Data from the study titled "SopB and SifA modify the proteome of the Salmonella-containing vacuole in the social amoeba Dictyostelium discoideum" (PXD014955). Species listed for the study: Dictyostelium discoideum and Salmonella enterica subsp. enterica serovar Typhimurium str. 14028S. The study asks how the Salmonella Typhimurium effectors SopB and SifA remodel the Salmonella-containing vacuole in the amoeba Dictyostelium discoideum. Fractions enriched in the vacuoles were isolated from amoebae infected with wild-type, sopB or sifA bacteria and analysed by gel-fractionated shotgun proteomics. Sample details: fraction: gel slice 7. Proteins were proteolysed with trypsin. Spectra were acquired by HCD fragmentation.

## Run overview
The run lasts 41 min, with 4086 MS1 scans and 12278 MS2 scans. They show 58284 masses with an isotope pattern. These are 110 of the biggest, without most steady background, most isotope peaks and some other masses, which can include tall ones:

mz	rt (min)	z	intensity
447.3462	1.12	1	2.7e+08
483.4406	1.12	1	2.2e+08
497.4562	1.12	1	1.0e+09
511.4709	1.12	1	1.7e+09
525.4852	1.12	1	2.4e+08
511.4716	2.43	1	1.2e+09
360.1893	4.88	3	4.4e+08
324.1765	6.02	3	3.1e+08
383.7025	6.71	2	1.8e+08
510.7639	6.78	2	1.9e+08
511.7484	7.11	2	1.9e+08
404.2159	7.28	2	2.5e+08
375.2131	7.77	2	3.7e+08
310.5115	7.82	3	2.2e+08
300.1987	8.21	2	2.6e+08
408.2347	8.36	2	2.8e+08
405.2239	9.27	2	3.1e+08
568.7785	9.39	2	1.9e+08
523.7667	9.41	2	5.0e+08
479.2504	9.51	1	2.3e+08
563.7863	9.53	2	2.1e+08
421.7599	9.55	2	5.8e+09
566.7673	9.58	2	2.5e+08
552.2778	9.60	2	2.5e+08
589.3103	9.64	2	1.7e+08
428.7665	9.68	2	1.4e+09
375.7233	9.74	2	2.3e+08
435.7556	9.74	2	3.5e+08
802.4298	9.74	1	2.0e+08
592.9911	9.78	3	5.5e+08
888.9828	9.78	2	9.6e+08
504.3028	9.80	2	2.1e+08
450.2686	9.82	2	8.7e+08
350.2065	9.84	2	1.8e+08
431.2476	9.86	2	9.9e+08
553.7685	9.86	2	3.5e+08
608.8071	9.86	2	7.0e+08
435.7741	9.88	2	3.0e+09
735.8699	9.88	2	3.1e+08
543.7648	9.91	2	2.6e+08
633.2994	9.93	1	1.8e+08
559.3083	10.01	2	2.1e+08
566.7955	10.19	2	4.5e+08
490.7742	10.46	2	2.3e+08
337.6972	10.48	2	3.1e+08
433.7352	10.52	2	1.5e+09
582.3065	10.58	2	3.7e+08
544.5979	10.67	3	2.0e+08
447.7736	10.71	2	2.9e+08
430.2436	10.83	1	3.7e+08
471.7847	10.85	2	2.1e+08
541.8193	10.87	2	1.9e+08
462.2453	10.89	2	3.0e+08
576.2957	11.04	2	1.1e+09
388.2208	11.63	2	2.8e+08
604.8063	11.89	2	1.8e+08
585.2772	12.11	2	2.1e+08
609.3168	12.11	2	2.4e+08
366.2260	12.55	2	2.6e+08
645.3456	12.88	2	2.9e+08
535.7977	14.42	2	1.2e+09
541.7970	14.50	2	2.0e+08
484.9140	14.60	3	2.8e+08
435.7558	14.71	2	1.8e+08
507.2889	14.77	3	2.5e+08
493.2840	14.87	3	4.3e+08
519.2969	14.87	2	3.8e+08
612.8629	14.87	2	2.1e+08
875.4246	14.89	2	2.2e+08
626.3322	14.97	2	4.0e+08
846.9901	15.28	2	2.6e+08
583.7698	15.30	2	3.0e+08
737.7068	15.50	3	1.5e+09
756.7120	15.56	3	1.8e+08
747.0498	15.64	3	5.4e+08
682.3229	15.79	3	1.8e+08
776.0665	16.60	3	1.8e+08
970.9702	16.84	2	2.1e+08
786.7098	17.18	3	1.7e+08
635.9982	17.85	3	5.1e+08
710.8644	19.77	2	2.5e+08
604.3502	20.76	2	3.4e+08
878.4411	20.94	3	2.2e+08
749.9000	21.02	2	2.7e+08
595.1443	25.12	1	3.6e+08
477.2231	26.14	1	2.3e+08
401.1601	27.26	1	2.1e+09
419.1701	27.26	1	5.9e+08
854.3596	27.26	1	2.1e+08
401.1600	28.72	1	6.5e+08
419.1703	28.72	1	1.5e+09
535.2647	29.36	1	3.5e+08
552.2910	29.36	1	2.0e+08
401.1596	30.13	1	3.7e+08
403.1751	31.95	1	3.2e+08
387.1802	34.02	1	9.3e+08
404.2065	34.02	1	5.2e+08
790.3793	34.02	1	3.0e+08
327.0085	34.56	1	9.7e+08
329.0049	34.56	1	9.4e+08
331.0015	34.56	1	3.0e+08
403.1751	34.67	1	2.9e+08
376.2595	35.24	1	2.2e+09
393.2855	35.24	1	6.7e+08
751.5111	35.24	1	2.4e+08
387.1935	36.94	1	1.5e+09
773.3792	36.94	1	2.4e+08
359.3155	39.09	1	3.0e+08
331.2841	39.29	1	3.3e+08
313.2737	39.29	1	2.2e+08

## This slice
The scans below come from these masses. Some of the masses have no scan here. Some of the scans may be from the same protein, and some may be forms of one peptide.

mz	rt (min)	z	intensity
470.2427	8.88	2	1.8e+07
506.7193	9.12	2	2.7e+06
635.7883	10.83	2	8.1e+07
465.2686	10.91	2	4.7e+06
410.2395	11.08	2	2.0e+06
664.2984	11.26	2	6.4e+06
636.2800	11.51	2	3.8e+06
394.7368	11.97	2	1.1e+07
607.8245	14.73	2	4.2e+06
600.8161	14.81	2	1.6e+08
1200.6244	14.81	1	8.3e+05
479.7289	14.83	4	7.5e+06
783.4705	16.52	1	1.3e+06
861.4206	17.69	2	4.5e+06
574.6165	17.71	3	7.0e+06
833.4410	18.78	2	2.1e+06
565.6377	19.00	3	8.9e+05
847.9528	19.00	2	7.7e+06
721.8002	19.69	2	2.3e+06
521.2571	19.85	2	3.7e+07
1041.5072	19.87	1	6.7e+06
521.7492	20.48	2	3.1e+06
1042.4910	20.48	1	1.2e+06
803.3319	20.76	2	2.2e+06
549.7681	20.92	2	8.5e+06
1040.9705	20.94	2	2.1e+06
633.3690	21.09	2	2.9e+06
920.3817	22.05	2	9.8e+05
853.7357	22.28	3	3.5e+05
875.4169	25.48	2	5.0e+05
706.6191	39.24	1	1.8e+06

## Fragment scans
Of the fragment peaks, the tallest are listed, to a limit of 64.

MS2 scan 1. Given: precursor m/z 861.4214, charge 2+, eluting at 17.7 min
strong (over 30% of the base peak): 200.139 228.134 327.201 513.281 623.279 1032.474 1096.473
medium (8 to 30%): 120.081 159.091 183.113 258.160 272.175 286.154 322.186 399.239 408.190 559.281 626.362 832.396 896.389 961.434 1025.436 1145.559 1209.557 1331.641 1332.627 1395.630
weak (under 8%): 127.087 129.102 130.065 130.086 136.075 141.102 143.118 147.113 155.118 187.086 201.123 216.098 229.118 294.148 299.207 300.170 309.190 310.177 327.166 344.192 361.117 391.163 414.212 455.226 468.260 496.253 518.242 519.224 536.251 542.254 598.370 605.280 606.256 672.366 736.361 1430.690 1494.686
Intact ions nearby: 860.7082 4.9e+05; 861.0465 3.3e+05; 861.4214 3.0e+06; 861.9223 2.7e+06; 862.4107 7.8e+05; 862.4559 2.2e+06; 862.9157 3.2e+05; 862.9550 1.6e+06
Peptide: NIVWIAEC[+57.0215]ISQNM[+15.9949]K (prob. 99%)
Explained peaks:
mz,ion
129.102,y1-18
130.086,y1-17
147.113,y1
159.091,imm W
183.113,IS-18 internal
200.139,a2
201.123,IS internal
216.098,SQ internal
228.134,b2
258.160,VW-28 internal
272.175,WI-28 internal
286.154,VW internal
294.148,y2
299.207,a3
300.170,WI internal
309.190,b3-18
310.177,b3-17
327.201,b3
344.192,y3-64
361.117,AEC[+57.0215] internal
391.163,y3-17
399.239,IVW internal
408.190,y3
496.253,b4-17
513.281,b4
519.224,y4-17
536.251,y4
559.281,y5-64
598.370,a5
605.280,y10^2+
606.256,y5-17
623.279,y5
626.362,b5
672.366,y6-64
736.361,y6
832.396,y7-64
896.389,y7
961.434,y8-64
1025.436,y8
1032.474,y9-64
1096.473,y9
1145.559,y10-64
1209.557,y10
1331.641,y11-64
1395.630,y11
1494.686,y12

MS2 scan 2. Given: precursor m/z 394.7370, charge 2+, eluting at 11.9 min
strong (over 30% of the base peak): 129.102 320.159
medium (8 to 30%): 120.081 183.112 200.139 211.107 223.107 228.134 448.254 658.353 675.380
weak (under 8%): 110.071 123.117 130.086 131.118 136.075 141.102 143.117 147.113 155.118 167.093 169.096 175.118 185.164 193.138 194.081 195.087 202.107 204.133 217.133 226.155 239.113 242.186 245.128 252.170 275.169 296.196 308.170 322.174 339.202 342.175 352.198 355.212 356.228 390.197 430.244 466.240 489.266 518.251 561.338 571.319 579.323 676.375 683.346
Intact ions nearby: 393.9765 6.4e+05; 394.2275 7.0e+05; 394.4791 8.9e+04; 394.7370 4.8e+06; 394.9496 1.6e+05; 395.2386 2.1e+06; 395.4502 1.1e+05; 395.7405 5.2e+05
Peptide: unassigned

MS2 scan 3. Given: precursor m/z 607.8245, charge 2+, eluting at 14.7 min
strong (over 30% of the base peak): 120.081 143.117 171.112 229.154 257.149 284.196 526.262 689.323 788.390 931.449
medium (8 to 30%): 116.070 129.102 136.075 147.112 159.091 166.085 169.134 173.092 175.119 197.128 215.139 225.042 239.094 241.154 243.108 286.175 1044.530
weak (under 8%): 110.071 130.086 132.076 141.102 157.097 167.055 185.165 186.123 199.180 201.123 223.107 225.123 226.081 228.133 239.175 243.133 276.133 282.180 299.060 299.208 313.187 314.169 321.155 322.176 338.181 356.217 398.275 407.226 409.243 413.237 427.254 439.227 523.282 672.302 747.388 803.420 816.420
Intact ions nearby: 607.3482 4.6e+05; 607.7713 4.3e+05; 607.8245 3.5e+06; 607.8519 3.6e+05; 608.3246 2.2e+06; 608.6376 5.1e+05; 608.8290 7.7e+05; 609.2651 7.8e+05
Peptide: GILE[+14.0157]VYSTYR (prob. 90%)
Explained peaks:
mz,ion
136.075,imm Y
143.117,a2
171.112,b2
175.119,y1
215.139,E[+14.0157]V-28 internal
225.123,E[+14.0157]V-18 internal
229.154,LE[+14.0157]-28 internal
243.133,E[+14.0157]V internal
257.149,LE[+14.0157] internal
284.196,b3
321.155,y2-17
338.181,y2
356.217,LE[+14.0157]V internal
409.243,b4-18
427.254,b4
439.227,y3
526.262,y4
672.302,y5-17
689.323,y5
788.390,y6
931.449,y7
1044.530,y8

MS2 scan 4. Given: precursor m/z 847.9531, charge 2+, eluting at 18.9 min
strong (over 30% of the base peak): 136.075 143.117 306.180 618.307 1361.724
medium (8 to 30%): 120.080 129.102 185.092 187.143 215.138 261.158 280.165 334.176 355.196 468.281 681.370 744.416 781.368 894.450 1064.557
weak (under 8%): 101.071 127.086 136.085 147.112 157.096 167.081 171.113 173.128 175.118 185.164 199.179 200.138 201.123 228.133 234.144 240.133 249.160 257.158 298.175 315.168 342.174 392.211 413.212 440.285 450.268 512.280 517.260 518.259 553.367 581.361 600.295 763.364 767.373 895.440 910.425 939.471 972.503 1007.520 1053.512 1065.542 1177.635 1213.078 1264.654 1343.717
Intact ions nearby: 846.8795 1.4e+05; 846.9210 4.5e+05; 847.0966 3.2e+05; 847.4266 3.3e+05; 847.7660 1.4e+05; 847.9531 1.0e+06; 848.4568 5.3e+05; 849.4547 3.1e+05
Peptide: [+57.0215]-LYPSLGLLYPEGTSK (prob. 85%)
Explained peaks:
mz,ion
129.102,y1-18
136.075,imm Y
143.117,a1
147.112,y1
157.096,PS-28 internal
167.081,PS-18 internal
171.113,b1
173.128,SL-28 internal
185.092,PS internal
201.123,SL internal
234.144,y2
280.165,PSL-18 internal
298.175,PSL internal
306.180,a2
334.176,b2
355.196,PSLG internal
392.211,y4
413.212,b3-18
468.281,PSLGL internal
518.259,b4
581.361,PSLGLL internal
600.295,y6-18
618.307,y6
681.370,y13^2+
763.364,y7-18
781.368,y7
894.450,y8
1064.557,y10
1177.635,y11
1343.717,y13-18
1361.724,y13

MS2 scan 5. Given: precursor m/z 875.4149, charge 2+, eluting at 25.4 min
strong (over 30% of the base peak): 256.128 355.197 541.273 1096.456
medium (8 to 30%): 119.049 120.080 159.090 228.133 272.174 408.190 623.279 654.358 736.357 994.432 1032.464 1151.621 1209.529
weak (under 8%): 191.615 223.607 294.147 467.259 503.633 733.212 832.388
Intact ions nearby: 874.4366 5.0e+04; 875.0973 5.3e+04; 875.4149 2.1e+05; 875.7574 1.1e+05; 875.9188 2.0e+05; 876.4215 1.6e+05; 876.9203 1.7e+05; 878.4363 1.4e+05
Relative to scan 1, the neutral mass is about 27.99 Da heavier. Shared peaks include that scan's y2, y3, y5 and y6. Moved by the same mass: scan 1's b2 to 256.128, b3 to 355.197, b4 to 541.273, b5 to 654.358.
Peptide: [+27.9949]-NIVWIAEC[+57.0215]ISQNM[+15.9949]K (prob. 90%)
Explained peaks:
mz,ion
159.090,imm W
228.133,a2
256.128,b2
294.147,y2
355.197,b3
408.190,y3
541.273,b4
623.279,y5
654.358,b5
736.357,y6

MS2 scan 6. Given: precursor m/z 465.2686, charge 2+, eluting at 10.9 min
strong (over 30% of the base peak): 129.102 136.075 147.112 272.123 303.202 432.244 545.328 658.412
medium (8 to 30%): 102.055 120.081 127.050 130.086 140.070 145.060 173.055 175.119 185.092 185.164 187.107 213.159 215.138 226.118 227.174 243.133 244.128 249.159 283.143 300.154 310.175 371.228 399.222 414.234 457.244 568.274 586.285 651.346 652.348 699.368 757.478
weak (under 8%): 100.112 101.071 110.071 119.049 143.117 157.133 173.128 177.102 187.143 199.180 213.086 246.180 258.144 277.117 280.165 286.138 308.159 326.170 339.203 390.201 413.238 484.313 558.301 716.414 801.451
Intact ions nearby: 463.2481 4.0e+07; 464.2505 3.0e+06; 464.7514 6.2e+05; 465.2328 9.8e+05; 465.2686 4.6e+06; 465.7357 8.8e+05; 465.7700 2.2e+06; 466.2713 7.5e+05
Peptide: GDVLLEGVK (prob. 99%)
Explained peaks:
mz,ion
102.055,imm E
129.102,y1-18
130.086,y1-17
145.060,a2
147.112,y1
173.055,b2
185.164,VL-28 internal
199.180,LL-28 internal
213.159,VL internal
215.138,LE-28 internal
227.174,LL internal
243.133,LE internal
244.128,a3
246.180,y2
272.123,b3
286.138,EGV internal
300.154,LEG internal
303.202,y3
399.222,LEGV internal
413.238,LLEG internal
414.234,y4-18
432.244,y4
545.328,y5
658.412,y6
757.478,y7

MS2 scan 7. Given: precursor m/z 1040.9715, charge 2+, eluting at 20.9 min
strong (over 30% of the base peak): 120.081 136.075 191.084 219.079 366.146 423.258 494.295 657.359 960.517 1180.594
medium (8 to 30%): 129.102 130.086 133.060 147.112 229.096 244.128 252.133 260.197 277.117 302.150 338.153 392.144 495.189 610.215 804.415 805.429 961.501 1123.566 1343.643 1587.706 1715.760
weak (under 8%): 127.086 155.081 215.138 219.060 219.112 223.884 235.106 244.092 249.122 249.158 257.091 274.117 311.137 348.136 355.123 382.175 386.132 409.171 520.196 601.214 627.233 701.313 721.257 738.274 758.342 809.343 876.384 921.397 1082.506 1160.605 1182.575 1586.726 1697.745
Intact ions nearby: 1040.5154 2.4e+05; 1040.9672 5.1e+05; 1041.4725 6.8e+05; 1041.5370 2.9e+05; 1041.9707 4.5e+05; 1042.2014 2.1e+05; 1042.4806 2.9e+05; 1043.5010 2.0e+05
Peptide: M[+15.9949]AFEDQYGYGVFYAYIK (prob. 99%)
Explained peaks:
mz,ion
120.081,imm F
129.102,y1-18
130.086,y1-17
136.075,imm Y
147.112,y1
155.081,b2-64
191.084,a2
219.079,b2
219.112,AF internal
235.106,YA internal
244.092,DQ internal
249.122,FE-28 internal
260.197,y2
277.117,FE internal
302.150,b3-64
311.137,FY internal
338.153,a3
348.136,b3-18
366.146,b3
382.175,FYA internal
392.144,FED internal
423.258,y3
494.295,y4
495.189,b4
610.215,b5
657.359,y5
738.274,b6
960.517,y8
1180.594,y10

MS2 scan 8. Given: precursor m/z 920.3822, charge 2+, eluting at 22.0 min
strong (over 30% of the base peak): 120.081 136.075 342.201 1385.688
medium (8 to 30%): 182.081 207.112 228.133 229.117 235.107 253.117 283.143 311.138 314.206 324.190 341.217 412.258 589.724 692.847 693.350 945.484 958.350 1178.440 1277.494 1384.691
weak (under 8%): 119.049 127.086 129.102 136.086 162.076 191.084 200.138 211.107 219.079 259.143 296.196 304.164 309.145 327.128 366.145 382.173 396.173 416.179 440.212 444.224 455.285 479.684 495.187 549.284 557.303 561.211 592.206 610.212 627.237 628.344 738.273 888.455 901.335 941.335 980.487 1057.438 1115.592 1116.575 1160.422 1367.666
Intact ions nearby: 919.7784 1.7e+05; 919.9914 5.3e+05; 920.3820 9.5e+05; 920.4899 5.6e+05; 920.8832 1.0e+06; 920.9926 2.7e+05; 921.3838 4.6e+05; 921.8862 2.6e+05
Against scan 7, this peptide measures about 241.18 Da lighter. Shared peaks include that scan's b2, b3, b4, b5 and b6. Shifted by that mass: scan 7's y3 to 182.081 (y1 here), y4 to 253.117 (y2 here), y5 to 416.179 (y3 here).
Peptide: M[+15.9949]AFEDQYGYGVFYAY (prob. 99%)
Explained peaks:
mz,ion
120.081,imm F
136.075,imm Y
182.081,y1
191.084,a2
219.079,b2
235.107,y2-18
253.117,y2
304.164,GVF internal
366.145,b3
382.173,FYA internal
416.179,y3
495.187,b4
592.206,b5-18
610.212,b5
738.273,b6
901.335,b7
941.335,b8-17
958.350,b8
1160.422,b10-18
1178.440,b10

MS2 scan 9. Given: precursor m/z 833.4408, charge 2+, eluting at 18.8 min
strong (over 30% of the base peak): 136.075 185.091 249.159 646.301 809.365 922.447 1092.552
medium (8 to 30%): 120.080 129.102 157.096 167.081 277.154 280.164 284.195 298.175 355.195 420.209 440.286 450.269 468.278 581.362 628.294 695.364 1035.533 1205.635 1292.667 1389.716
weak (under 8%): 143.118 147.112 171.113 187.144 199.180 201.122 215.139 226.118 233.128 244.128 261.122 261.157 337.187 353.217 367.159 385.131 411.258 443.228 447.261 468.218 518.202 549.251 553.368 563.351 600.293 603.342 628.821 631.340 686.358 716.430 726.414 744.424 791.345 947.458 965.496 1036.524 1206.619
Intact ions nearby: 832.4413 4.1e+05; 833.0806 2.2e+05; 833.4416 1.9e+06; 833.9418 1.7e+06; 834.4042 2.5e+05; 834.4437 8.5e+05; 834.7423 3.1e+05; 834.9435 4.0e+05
Peptide: LYPSLGLLYPEGTS[+27.9949]K (prob. 85%)
Explained peaks:
mz,ion
129.102,y1-18
136.075,imm Y
143.118,LG-28 internal
147.112,y1
157.096,PS-28 internal
167.081,PS-18 internal
171.113,LG internal
185.091,PS internal
201.122,SL internal
233.128,YP-28 internal
244.128,y2-18
249.159,a2
261.122,YP internal
277.154,b2
280.164,PSL-18 internal
284.195,LGL internal
298.175,PSL internal
355.195,PSLG internal
420.209,y4
443.228,b4-18
447.261,GLLY internal
468.278,PSLGL internal
549.251,y5
581.362,PSLGLL internal
628.294,y6-18
631.340,b6
646.301,y6
686.358,y13-18^2+
695.364,y13^2+
716.430,a7
726.414,b7-18
744.424,b7
809.365,y7
922.447,y8
1035.533,y9
1092.552,y10
1205.635,y11
1292.667,y12
1389.716,y13

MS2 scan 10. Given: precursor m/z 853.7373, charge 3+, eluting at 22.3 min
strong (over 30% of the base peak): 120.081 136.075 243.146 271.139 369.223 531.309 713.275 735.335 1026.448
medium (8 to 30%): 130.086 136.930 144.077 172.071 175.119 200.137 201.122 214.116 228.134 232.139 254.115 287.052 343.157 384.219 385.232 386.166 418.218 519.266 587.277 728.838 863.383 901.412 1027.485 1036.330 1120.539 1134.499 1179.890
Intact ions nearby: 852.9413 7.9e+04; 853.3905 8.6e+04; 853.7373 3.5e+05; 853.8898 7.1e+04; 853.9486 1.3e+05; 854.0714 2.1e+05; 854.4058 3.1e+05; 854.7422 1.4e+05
Peptide: LDNLYQTIALEEEYQSETWGR at M+1 (prob. 75%); else LDNLYQ[+0.9840]TIALEEEYQSETWGR (prob. 10%); else LDN[+0.9840]LYQTIALEEEYQSETWGR (prob. 5%)
The extra dalton could be deamidation or an isotope peak.
Explained peaks, taking the likeliest candidate:
mz,ion
136.075,imm Y
175.119,y1
201.122,a2
232.139,y2
343.157,b3
418.218,y3
519.266,y4
735.335,y6
863.383,y7
1026.448,y8

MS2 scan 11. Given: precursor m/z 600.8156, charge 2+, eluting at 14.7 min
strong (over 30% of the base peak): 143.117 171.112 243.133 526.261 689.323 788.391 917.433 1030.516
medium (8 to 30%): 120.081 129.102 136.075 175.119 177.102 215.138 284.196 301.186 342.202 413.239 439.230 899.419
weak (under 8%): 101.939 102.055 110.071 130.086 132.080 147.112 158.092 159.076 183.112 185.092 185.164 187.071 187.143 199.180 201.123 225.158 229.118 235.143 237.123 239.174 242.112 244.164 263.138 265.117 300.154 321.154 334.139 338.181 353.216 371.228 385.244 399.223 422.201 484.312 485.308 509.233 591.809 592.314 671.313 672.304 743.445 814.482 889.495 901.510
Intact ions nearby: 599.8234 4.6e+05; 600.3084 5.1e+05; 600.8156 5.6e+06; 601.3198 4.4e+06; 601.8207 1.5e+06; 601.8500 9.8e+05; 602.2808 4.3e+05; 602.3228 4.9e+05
Compared with scan 3, this peptide measures about 14.02 Da lighter. The peaks in common include scan 3's b2, b3, y1, y2, y3, y4, y5 and y6. Shifted by that mass: that scan's b4 to 413.239, y7 to 917.433, y8 to 1030.516.
Peptide: GILEVYSTYR (prob. 99%)
Explained peaks:
mz,ion
102.055,imm E
136.075,imm Y
143.117,a2
158.092,y1-17
171.112,b2
175.119,y1
201.123,EV-28 internal
215.138,LE-28 internal
229.118,EV internal
235.143,VY-28 internal
237.123,TY-28 internal
243.133,LE internal
263.138,VY internal
265.117,TY internal
284.196,b3
321.154,y2-17
338.181,y2
342.202,LEV internal
385.244,a4
413.239,b4
422.201,y3-17
439.230,y3
509.233,y4-17
526.261,y4
591.809,precursor-18^2+
671.313,y5-18
689.323,y5
788.391,y6
899.419,y7-18
917.433,y7
1030.516,y8

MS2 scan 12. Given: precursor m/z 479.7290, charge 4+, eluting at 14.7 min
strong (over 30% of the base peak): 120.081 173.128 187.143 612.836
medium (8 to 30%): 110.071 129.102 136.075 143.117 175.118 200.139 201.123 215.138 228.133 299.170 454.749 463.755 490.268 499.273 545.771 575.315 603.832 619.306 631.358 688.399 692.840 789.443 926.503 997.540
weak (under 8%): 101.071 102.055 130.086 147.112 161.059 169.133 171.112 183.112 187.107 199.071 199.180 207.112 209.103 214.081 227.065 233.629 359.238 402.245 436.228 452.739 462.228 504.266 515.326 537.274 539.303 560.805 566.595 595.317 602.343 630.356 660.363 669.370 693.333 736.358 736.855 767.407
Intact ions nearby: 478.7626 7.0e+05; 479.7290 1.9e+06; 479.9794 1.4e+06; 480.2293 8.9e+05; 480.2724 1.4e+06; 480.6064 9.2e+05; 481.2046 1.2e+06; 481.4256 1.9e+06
Peptide: SLEDSFFE[+57.0215]HEVHLNR (prob. 80%); else SLEDSFFEH[+57.0215]EVHLNR (prob. 10%)
The site of the modification is ambiguous.
Explained peaks, taking the likeliest candidate:
mz,ion
102.055,imm E
110.071,imm H
120.081,imm F
173.128,a2
175.118,y1
183.112,b2-18
201.123,b2
402.245,y3
452.739,y7^2+
462.228,y10^3+
539.303,y4
545.771,y8^2+
619.306,y9^2+
692.840,y10^2+
736.358,y11^2+
736.855,y11^2+ iso1
767.407,y6

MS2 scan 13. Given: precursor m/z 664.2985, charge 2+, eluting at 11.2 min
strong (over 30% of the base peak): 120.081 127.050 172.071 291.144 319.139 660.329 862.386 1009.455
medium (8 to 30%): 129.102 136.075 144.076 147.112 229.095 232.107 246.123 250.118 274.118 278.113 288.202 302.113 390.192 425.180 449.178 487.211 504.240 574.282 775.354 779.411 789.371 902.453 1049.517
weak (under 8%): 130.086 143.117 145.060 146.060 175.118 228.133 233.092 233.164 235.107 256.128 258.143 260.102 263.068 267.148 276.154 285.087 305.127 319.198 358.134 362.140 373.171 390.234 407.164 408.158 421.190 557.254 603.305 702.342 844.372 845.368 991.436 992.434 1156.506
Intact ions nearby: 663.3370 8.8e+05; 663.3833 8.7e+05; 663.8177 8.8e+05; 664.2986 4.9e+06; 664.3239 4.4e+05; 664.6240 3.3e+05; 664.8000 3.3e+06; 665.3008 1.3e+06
Peptide: [+57.0215]-NFFSDGVNNEK (prob. 80%)
Explained peaks:
mz,ion
120.081,imm F
129.102,y1-18
130.086,y1-17
144.076,a1
147.112,y1
172.071,b1
235.107,FS internal
258.143,y2-18
276.154,y2
291.144,a2
302.113,b2-17
319.139,b2
358.134,NNE internal
373.171,y3-17
449.178,b3-17
487.211,y4-17
504.240,y4
603.305,y5
660.329,y6
775.354,y7
844.372,y8-18
845.368,y8-17
862.386,y8
991.436,y9-18
992.434,y9-17
1009.455,y9

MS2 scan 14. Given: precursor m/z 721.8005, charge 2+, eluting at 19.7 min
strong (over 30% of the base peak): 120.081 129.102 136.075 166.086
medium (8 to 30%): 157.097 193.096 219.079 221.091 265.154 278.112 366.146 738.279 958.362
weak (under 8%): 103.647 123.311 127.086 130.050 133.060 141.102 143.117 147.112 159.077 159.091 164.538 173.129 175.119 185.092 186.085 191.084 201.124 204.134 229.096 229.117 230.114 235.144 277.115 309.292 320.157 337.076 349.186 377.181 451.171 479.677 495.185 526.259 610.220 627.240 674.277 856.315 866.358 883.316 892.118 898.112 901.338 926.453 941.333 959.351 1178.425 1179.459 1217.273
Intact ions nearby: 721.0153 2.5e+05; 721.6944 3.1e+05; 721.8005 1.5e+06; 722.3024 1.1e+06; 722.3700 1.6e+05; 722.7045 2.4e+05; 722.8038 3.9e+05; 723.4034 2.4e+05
Relative to scan 8, this peptide measures about 397.16 Da lighter. Shared peaks include that scan's b2, b3, b4, b5, b6, b7, b8 and b10.
Peptide: M[+15.9949]AFEDQYGYGVF (prob. 99%)
Explained peaks:
mz,ion
120.081,imm F
129.102,GV-28 internal
136.075,imm Y
157.097,GV internal
166.086,y1
191.084,a2
193.096,YG-28 internal
219.079,b2
221.091,YG internal
265.154,y2
278.112,GYG internal
320.157,YGV internal
366.146,b3
377.181,GYGV internal
495.185,b4
610.220,b5
674.277,b6-64
738.279,b6
883.316,b7-18
901.338,b7
941.333,b8-17
958.362,b8
1178.425,b10

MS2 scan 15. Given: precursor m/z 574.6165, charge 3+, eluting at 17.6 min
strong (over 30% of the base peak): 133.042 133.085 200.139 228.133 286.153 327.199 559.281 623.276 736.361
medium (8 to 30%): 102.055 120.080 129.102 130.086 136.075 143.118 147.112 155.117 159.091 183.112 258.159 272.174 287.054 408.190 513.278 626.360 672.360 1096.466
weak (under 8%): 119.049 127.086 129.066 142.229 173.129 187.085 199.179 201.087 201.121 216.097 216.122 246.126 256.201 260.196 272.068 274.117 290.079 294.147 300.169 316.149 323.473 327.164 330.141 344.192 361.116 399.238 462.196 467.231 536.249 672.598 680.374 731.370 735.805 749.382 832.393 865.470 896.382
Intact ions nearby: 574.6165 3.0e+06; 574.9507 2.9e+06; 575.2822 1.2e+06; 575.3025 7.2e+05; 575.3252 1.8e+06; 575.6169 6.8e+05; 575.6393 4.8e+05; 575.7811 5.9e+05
Same neutral mass as scan 1, at another charge and at about the same time. Recurring here: that scan's y1, y2, y3, y4, y5, y6, y7 and y9.
Peptide: NIVWIAEC[+57.0215]ISQNM[+15.9949]K (prob. 99%)
Explained peaks:
mz,ion
102.055,imm E
129.102,y1-18
130.086,y1-17
133.042,imm C(cam)
147.112,y1
159.091,imm W
173.129,IS-28 internal
183.112,IS-18 internal
200.139,a2
201.087,AE internal
201.121,IS internal
216.097,SQ internal
228.133,b2
258.159,VW-28 internal
272.068,EC[+57.0215]-18 internal
272.174,WI-28 internal
286.153,VW internal
290.079,EC[+57.0215] internal
294.147,y2
300.169,WI internal
327.199,b3
330.141,SQN internal
344.192,y3-64
361.116,AEC[+57.0215] internal
399.238,IVW internal
408.190,y3
513.278,b4
536.249,y4
559.281,y5-64
623.276,y5
626.360,b5
672.360,y6-64
680.374,b6-17
736.361,y6
832.393,y7-64
896.382,y7
1096.466,y9

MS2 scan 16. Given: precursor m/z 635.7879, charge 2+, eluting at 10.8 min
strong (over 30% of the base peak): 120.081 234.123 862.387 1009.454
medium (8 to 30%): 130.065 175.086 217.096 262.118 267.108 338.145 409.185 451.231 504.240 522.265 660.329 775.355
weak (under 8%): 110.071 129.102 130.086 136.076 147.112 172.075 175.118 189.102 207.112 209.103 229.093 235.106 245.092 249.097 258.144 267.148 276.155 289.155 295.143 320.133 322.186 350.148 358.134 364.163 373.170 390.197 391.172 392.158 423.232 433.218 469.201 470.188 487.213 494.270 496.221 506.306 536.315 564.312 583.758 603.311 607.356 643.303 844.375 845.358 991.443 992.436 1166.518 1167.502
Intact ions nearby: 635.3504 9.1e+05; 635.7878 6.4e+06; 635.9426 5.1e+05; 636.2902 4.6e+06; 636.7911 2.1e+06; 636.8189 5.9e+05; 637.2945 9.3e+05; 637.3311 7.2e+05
Peptide: NFFSDGVNNEK (prob. 99%)
Explained peaks:
mz,ion
120.081,imm F
129.102,y1-18
130.086,y1-17
147.112,y1
207.112,FS-28 internal
217.096,FS-18 internal
229.093,NN internal
234.123,a2
235.106,FS internal
245.092,b2-17
258.144,y2-18
262.118,b2
267.148,FF-28 internal
276.155,y2
295.143,FF internal
358.134,NNE internal
373.170,y3-17
390.197,y3
391.172,b3-18
392.158,b3-17
409.185,b3
487.213,y4-17
496.221,b4
504.240,y4
603.311,y5
643.303,y6-17
660.329,y6
775.355,y7
844.375,y8-18
845.358,y8-17
862.387,y8
991.443,y9-18
992.436,y9-17
1009.454,y9

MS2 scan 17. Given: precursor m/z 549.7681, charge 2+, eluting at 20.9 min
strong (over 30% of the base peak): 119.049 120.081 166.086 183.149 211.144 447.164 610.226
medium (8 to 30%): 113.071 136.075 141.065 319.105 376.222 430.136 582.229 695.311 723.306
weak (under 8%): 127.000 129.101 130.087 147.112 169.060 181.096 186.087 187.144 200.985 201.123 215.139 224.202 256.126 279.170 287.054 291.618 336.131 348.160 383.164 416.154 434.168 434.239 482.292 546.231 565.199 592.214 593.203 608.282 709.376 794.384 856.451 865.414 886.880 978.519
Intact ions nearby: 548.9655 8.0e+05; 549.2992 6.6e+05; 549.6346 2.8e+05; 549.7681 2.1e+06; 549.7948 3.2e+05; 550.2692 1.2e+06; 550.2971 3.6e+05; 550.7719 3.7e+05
Peptide: [+57.0215]-M[+15.9949]NQYIPIF (prob. 65%)
Explained peaks:
mz,ion
120.081,imm F
136.075,imm Y
166.086,y1
183.149,IP-28 internal
211.144,IP internal
279.170,y2
319.105,b2
376.222,y3
383.164,b3-64
430.136,b3-17
447.164,b3
546.231,b4-64
582.229,a4
592.214,b4-18
593.203,b4-17
610.226,b4
695.311,a5
723.306,b5

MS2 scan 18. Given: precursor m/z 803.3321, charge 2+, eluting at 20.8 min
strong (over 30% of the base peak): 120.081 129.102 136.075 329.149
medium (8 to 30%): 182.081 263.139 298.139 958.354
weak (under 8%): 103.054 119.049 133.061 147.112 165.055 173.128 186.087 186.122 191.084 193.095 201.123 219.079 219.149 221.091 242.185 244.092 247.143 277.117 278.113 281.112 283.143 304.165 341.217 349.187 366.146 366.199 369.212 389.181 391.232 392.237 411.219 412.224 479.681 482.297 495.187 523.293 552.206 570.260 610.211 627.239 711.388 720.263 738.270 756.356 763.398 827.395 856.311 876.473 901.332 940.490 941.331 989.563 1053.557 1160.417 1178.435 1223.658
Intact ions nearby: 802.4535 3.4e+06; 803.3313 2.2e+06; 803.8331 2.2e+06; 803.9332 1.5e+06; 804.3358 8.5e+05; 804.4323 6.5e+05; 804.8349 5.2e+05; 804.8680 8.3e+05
Compared with scan 14, this peptide measures about 163.06 Da heavier. Recurring here: that scan's b2, b3, b4, b5, b6, b7, b8 and b10. Moved by the same mass: scan 14's y1 to 329.149 (y2 here).
Peptide: M[+15.9949]AFEDQYGYGVFY (prob. 99%)
Explained peaks:
mz,ion
120.081,imm F
136.075,imm Y
182.081,y1
191.084,a2
193.095,YG-28 internal
219.079,b2
219.149,VF-28 internal
221.091,YG internal
244.092,DQ internal
247.143,VF internal
277.117,FE internal
278.113,GYG internal
304.165,GVF internal
329.149,y2
366.146,b3
495.187,b4
610.211,b5
720.263,b6-18
738.270,b6
901.332,b7
941.331,b8-17
958.354,b8
1160.417,b10-18
1178.435,b10

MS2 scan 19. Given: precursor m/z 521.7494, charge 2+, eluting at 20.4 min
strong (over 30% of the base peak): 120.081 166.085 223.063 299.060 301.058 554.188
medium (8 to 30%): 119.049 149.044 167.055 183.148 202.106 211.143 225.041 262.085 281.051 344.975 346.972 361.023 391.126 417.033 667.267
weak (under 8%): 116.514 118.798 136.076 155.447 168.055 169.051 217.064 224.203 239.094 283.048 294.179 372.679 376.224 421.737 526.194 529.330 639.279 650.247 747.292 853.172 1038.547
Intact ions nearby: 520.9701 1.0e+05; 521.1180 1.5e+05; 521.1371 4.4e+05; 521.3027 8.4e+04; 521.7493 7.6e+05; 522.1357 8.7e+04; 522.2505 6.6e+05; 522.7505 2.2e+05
Peptide: M[+15.9949]NQ[+0.9840]YIPIF (prob. 95%)
Explained peaks:
mz,ion
120.081,imm F
136.076,imm Y
166.085,y1
262.085,b2
376.224,y3
391.126,b3
526.194,a4
554.188,b4
639.279,a5
650.247,b5-17
667.267,b5
747.292,b6-17

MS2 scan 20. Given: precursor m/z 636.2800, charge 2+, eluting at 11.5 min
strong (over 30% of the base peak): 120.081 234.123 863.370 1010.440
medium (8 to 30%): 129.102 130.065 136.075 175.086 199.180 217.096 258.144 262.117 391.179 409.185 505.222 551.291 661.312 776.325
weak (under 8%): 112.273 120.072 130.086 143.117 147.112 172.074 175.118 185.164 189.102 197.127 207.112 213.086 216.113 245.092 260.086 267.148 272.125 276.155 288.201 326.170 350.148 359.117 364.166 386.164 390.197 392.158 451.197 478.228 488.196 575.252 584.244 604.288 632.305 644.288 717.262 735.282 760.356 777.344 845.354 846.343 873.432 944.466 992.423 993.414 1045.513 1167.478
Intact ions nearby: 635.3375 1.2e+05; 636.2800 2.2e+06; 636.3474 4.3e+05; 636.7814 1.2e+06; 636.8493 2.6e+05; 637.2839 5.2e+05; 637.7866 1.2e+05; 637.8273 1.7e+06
Relative to scan 16, the neutral mass is about 0.98 Da heavier. Shared peaks include that scan's b2, b3, y1 and y2. Moved by the same mass: scan 16's y3 to 391.179, y4 to 505.222, y5 to 604.288, y6 to 661.312, y8 to 863.370.
Peptide: NFFSDGVNN[+0.9840]EK (prob. 60%); else NFFSDGVN[+0.9840]NEK (prob. 35%)
The site of the modification is ambiguous.
Explained peaks, taking the likeliest candidate:
mz,ion
120.081,imm F
129.102,y1-18
130.086,y1-17
147.112,y1
234.123,a2
245.092,b2-17
258.144,y2-18
260.086,SDG internal
262.117,b2
272.125,DGV internal
276.155,y2
359.117,NN[+0.9840]E internal
386.164,DGVN internal
391.179,y3
392.158,b3-17
409.185,b3
488.196,y4-17
505.222,y4
604.288,y5
644.288,y6-17
661.312,y6
845.354,y8-18
846.343,y8-17
863.370,y8
992.423,y9-18
993.414,y9-17
1010.440,y9

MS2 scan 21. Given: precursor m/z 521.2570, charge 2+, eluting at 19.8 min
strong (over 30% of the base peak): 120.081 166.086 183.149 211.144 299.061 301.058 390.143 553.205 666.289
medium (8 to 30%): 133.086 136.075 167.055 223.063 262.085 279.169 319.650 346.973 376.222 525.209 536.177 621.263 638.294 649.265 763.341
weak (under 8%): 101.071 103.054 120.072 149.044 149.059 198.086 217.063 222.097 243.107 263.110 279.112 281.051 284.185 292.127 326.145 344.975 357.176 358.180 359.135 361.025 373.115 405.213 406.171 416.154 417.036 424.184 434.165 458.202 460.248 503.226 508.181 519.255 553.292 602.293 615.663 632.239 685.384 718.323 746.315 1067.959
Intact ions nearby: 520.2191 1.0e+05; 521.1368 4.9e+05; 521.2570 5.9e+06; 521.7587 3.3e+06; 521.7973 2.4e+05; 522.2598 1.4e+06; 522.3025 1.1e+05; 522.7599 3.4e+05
Against scan 19, this peptide measures about 0.98 Da lighter. Shared peaks include scan 19's b2, y1 and y3. Moved by the same mass: scan 19's b3 to 390.143, b4 to 553.205, b5 to 666.289.
Peptide: M[+15.9949]NQYIPIF (prob. 95%)
Explained peaks:
mz,ion
101.071,imm Q
120.081,imm F
136.075,imm Y
166.086,y1
183.149,IP-28 internal
198.086,b2-64
211.144,IP internal
243.107,NQ internal
262.085,b2
279.169,y2
292.127,QY internal
326.145,b3-64
373.115,b3-17
376.222,y3
390.143,b3
405.213,QYI internal
406.171,NQY internal
519.255,NQYI internal
525.209,a4
536.177,b4-17
553.205,b4
602.293,b5-64
638.294,a5
649.265,b5-17
666.289,b5
746.315,b6-17
763.341,b6

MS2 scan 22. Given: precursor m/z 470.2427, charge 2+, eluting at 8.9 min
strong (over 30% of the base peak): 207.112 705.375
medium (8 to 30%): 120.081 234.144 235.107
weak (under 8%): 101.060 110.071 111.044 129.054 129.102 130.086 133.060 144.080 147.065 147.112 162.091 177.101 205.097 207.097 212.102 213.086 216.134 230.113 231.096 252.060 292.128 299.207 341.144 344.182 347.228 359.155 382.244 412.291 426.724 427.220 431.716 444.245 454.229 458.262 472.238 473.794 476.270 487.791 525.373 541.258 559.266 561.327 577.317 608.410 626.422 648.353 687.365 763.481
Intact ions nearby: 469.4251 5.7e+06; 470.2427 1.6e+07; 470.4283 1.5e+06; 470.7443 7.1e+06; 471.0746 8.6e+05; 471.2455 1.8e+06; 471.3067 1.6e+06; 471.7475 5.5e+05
Peptide: SFGATELSK (prob. 99%)
Explained peaks:
mz,ion
120.081,imm F
129.102,y1-18
130.086,y1-17
147.112,y1
177.101,FG-28 internal
205.097,FG internal
207.112,a2
212.102,GAT-18 internal
213.086,TE-18 internal
216.134,y2-18
230.113,GAT internal
231.096,TE internal
234.144,y2
235.107,b2
292.128,b3
344.182,TEL internal
347.228,y3
359.155,GATE internal
426.724,y8^2+
458.262,y4-18
476.270,y4
577.317,y5
648.353,y6
687.365,y7-18
705.375,y7

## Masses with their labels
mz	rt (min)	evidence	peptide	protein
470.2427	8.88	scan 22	SFGATELSK	vatD-1
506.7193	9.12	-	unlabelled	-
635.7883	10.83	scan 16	NFFSDGVNNEK	vatD-1
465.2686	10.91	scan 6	GDVLLEGVK	atp12
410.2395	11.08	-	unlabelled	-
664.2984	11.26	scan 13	[+57.0215]-NFFSDGVNNEK (uncertain)	vatD-1, if the peptide is right
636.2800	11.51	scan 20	NFFSDGVNN[+0.9840]EK (site uncertain)	vatD-1
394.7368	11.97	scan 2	unlabelled	-
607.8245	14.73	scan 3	GILE[+14.0157]VYSTYR	vatD-1
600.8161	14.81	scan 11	GILEVYSTYR	vatD-1
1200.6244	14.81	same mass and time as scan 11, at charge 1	GILEVYSTYR	vatD-1
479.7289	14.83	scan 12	SLEDSFFE[+57.0215]HEVHLNR (site uncertain)	vatD-1
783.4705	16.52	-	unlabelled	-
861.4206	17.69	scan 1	NIVWIAEC[+57.0215]ISQNM[+15.9949]K	vatD-1
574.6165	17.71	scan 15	NIVWIAEC[+57.0215]ISQNM[+15.9949]K	vatD-1
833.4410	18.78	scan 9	LYPSLGLLYPEGTS[+27.9949]K	vatD-1
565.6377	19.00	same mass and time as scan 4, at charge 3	[+57.0215]-LYPSLGLLYPEGTSK	vatD-1
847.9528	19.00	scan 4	[+57.0215]-LYPSLGLLYPEGTSK	vatD-1
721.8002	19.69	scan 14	M[+15.9949]AFEDQYGYGVF	vatD-1
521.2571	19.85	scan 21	M[+15.9949]NQYIPIF	vatD-1
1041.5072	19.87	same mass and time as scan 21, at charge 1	M[+15.9949]NQYIPIF	vatD-1
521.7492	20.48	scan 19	M[+15.9949]NQ[+0.9840]YIPIF	vatD-1
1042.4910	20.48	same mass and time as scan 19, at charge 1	M[+15.9949]NQ[+0.9840]YIPIF	vatD-1
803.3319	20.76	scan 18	M[+15.9949]AFEDQYGYGVFY	vatD-1
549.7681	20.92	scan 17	[+57.0215]-M[+15.9949]NQYIPIF (uncertain)	vatD-1, if the peptide is right
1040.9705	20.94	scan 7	M[+15.9949]AFEDQYGYGVFYAYIK	vatD-1
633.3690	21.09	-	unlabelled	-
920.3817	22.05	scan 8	M[+15.9949]AFEDQYGYGVFYAY	vatD-1
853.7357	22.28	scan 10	LDNLYQTIALEEEYQSETWGR at M+1 (uncertain)	atp12
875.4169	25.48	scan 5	[+27.9949]-NIVWIAEC[+57.0215]ISQNM[+15.9949]K	vatD-1
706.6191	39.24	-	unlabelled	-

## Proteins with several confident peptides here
- Scans 1, 3, 4, 5, 7, 8, 9, 11, 12, 14, 15, 16, 18, 19, 20, 21 and 22: 11 peptides of V-type proton ATPase subunit d (vatD-1, P54641). These scans cover residues 233-241, 247-261, 273-325, 333-346 and 349-356 of its 356 residues. Scans 13 and 17 may belong here too.
- Scans 6 and 10: 2 peptides of ATP synthase mitochondrial F1 complex assembly factor 2 (atp12, Q54CV4). These scans cover residues 76-84 and 277-297 of its 330 residues.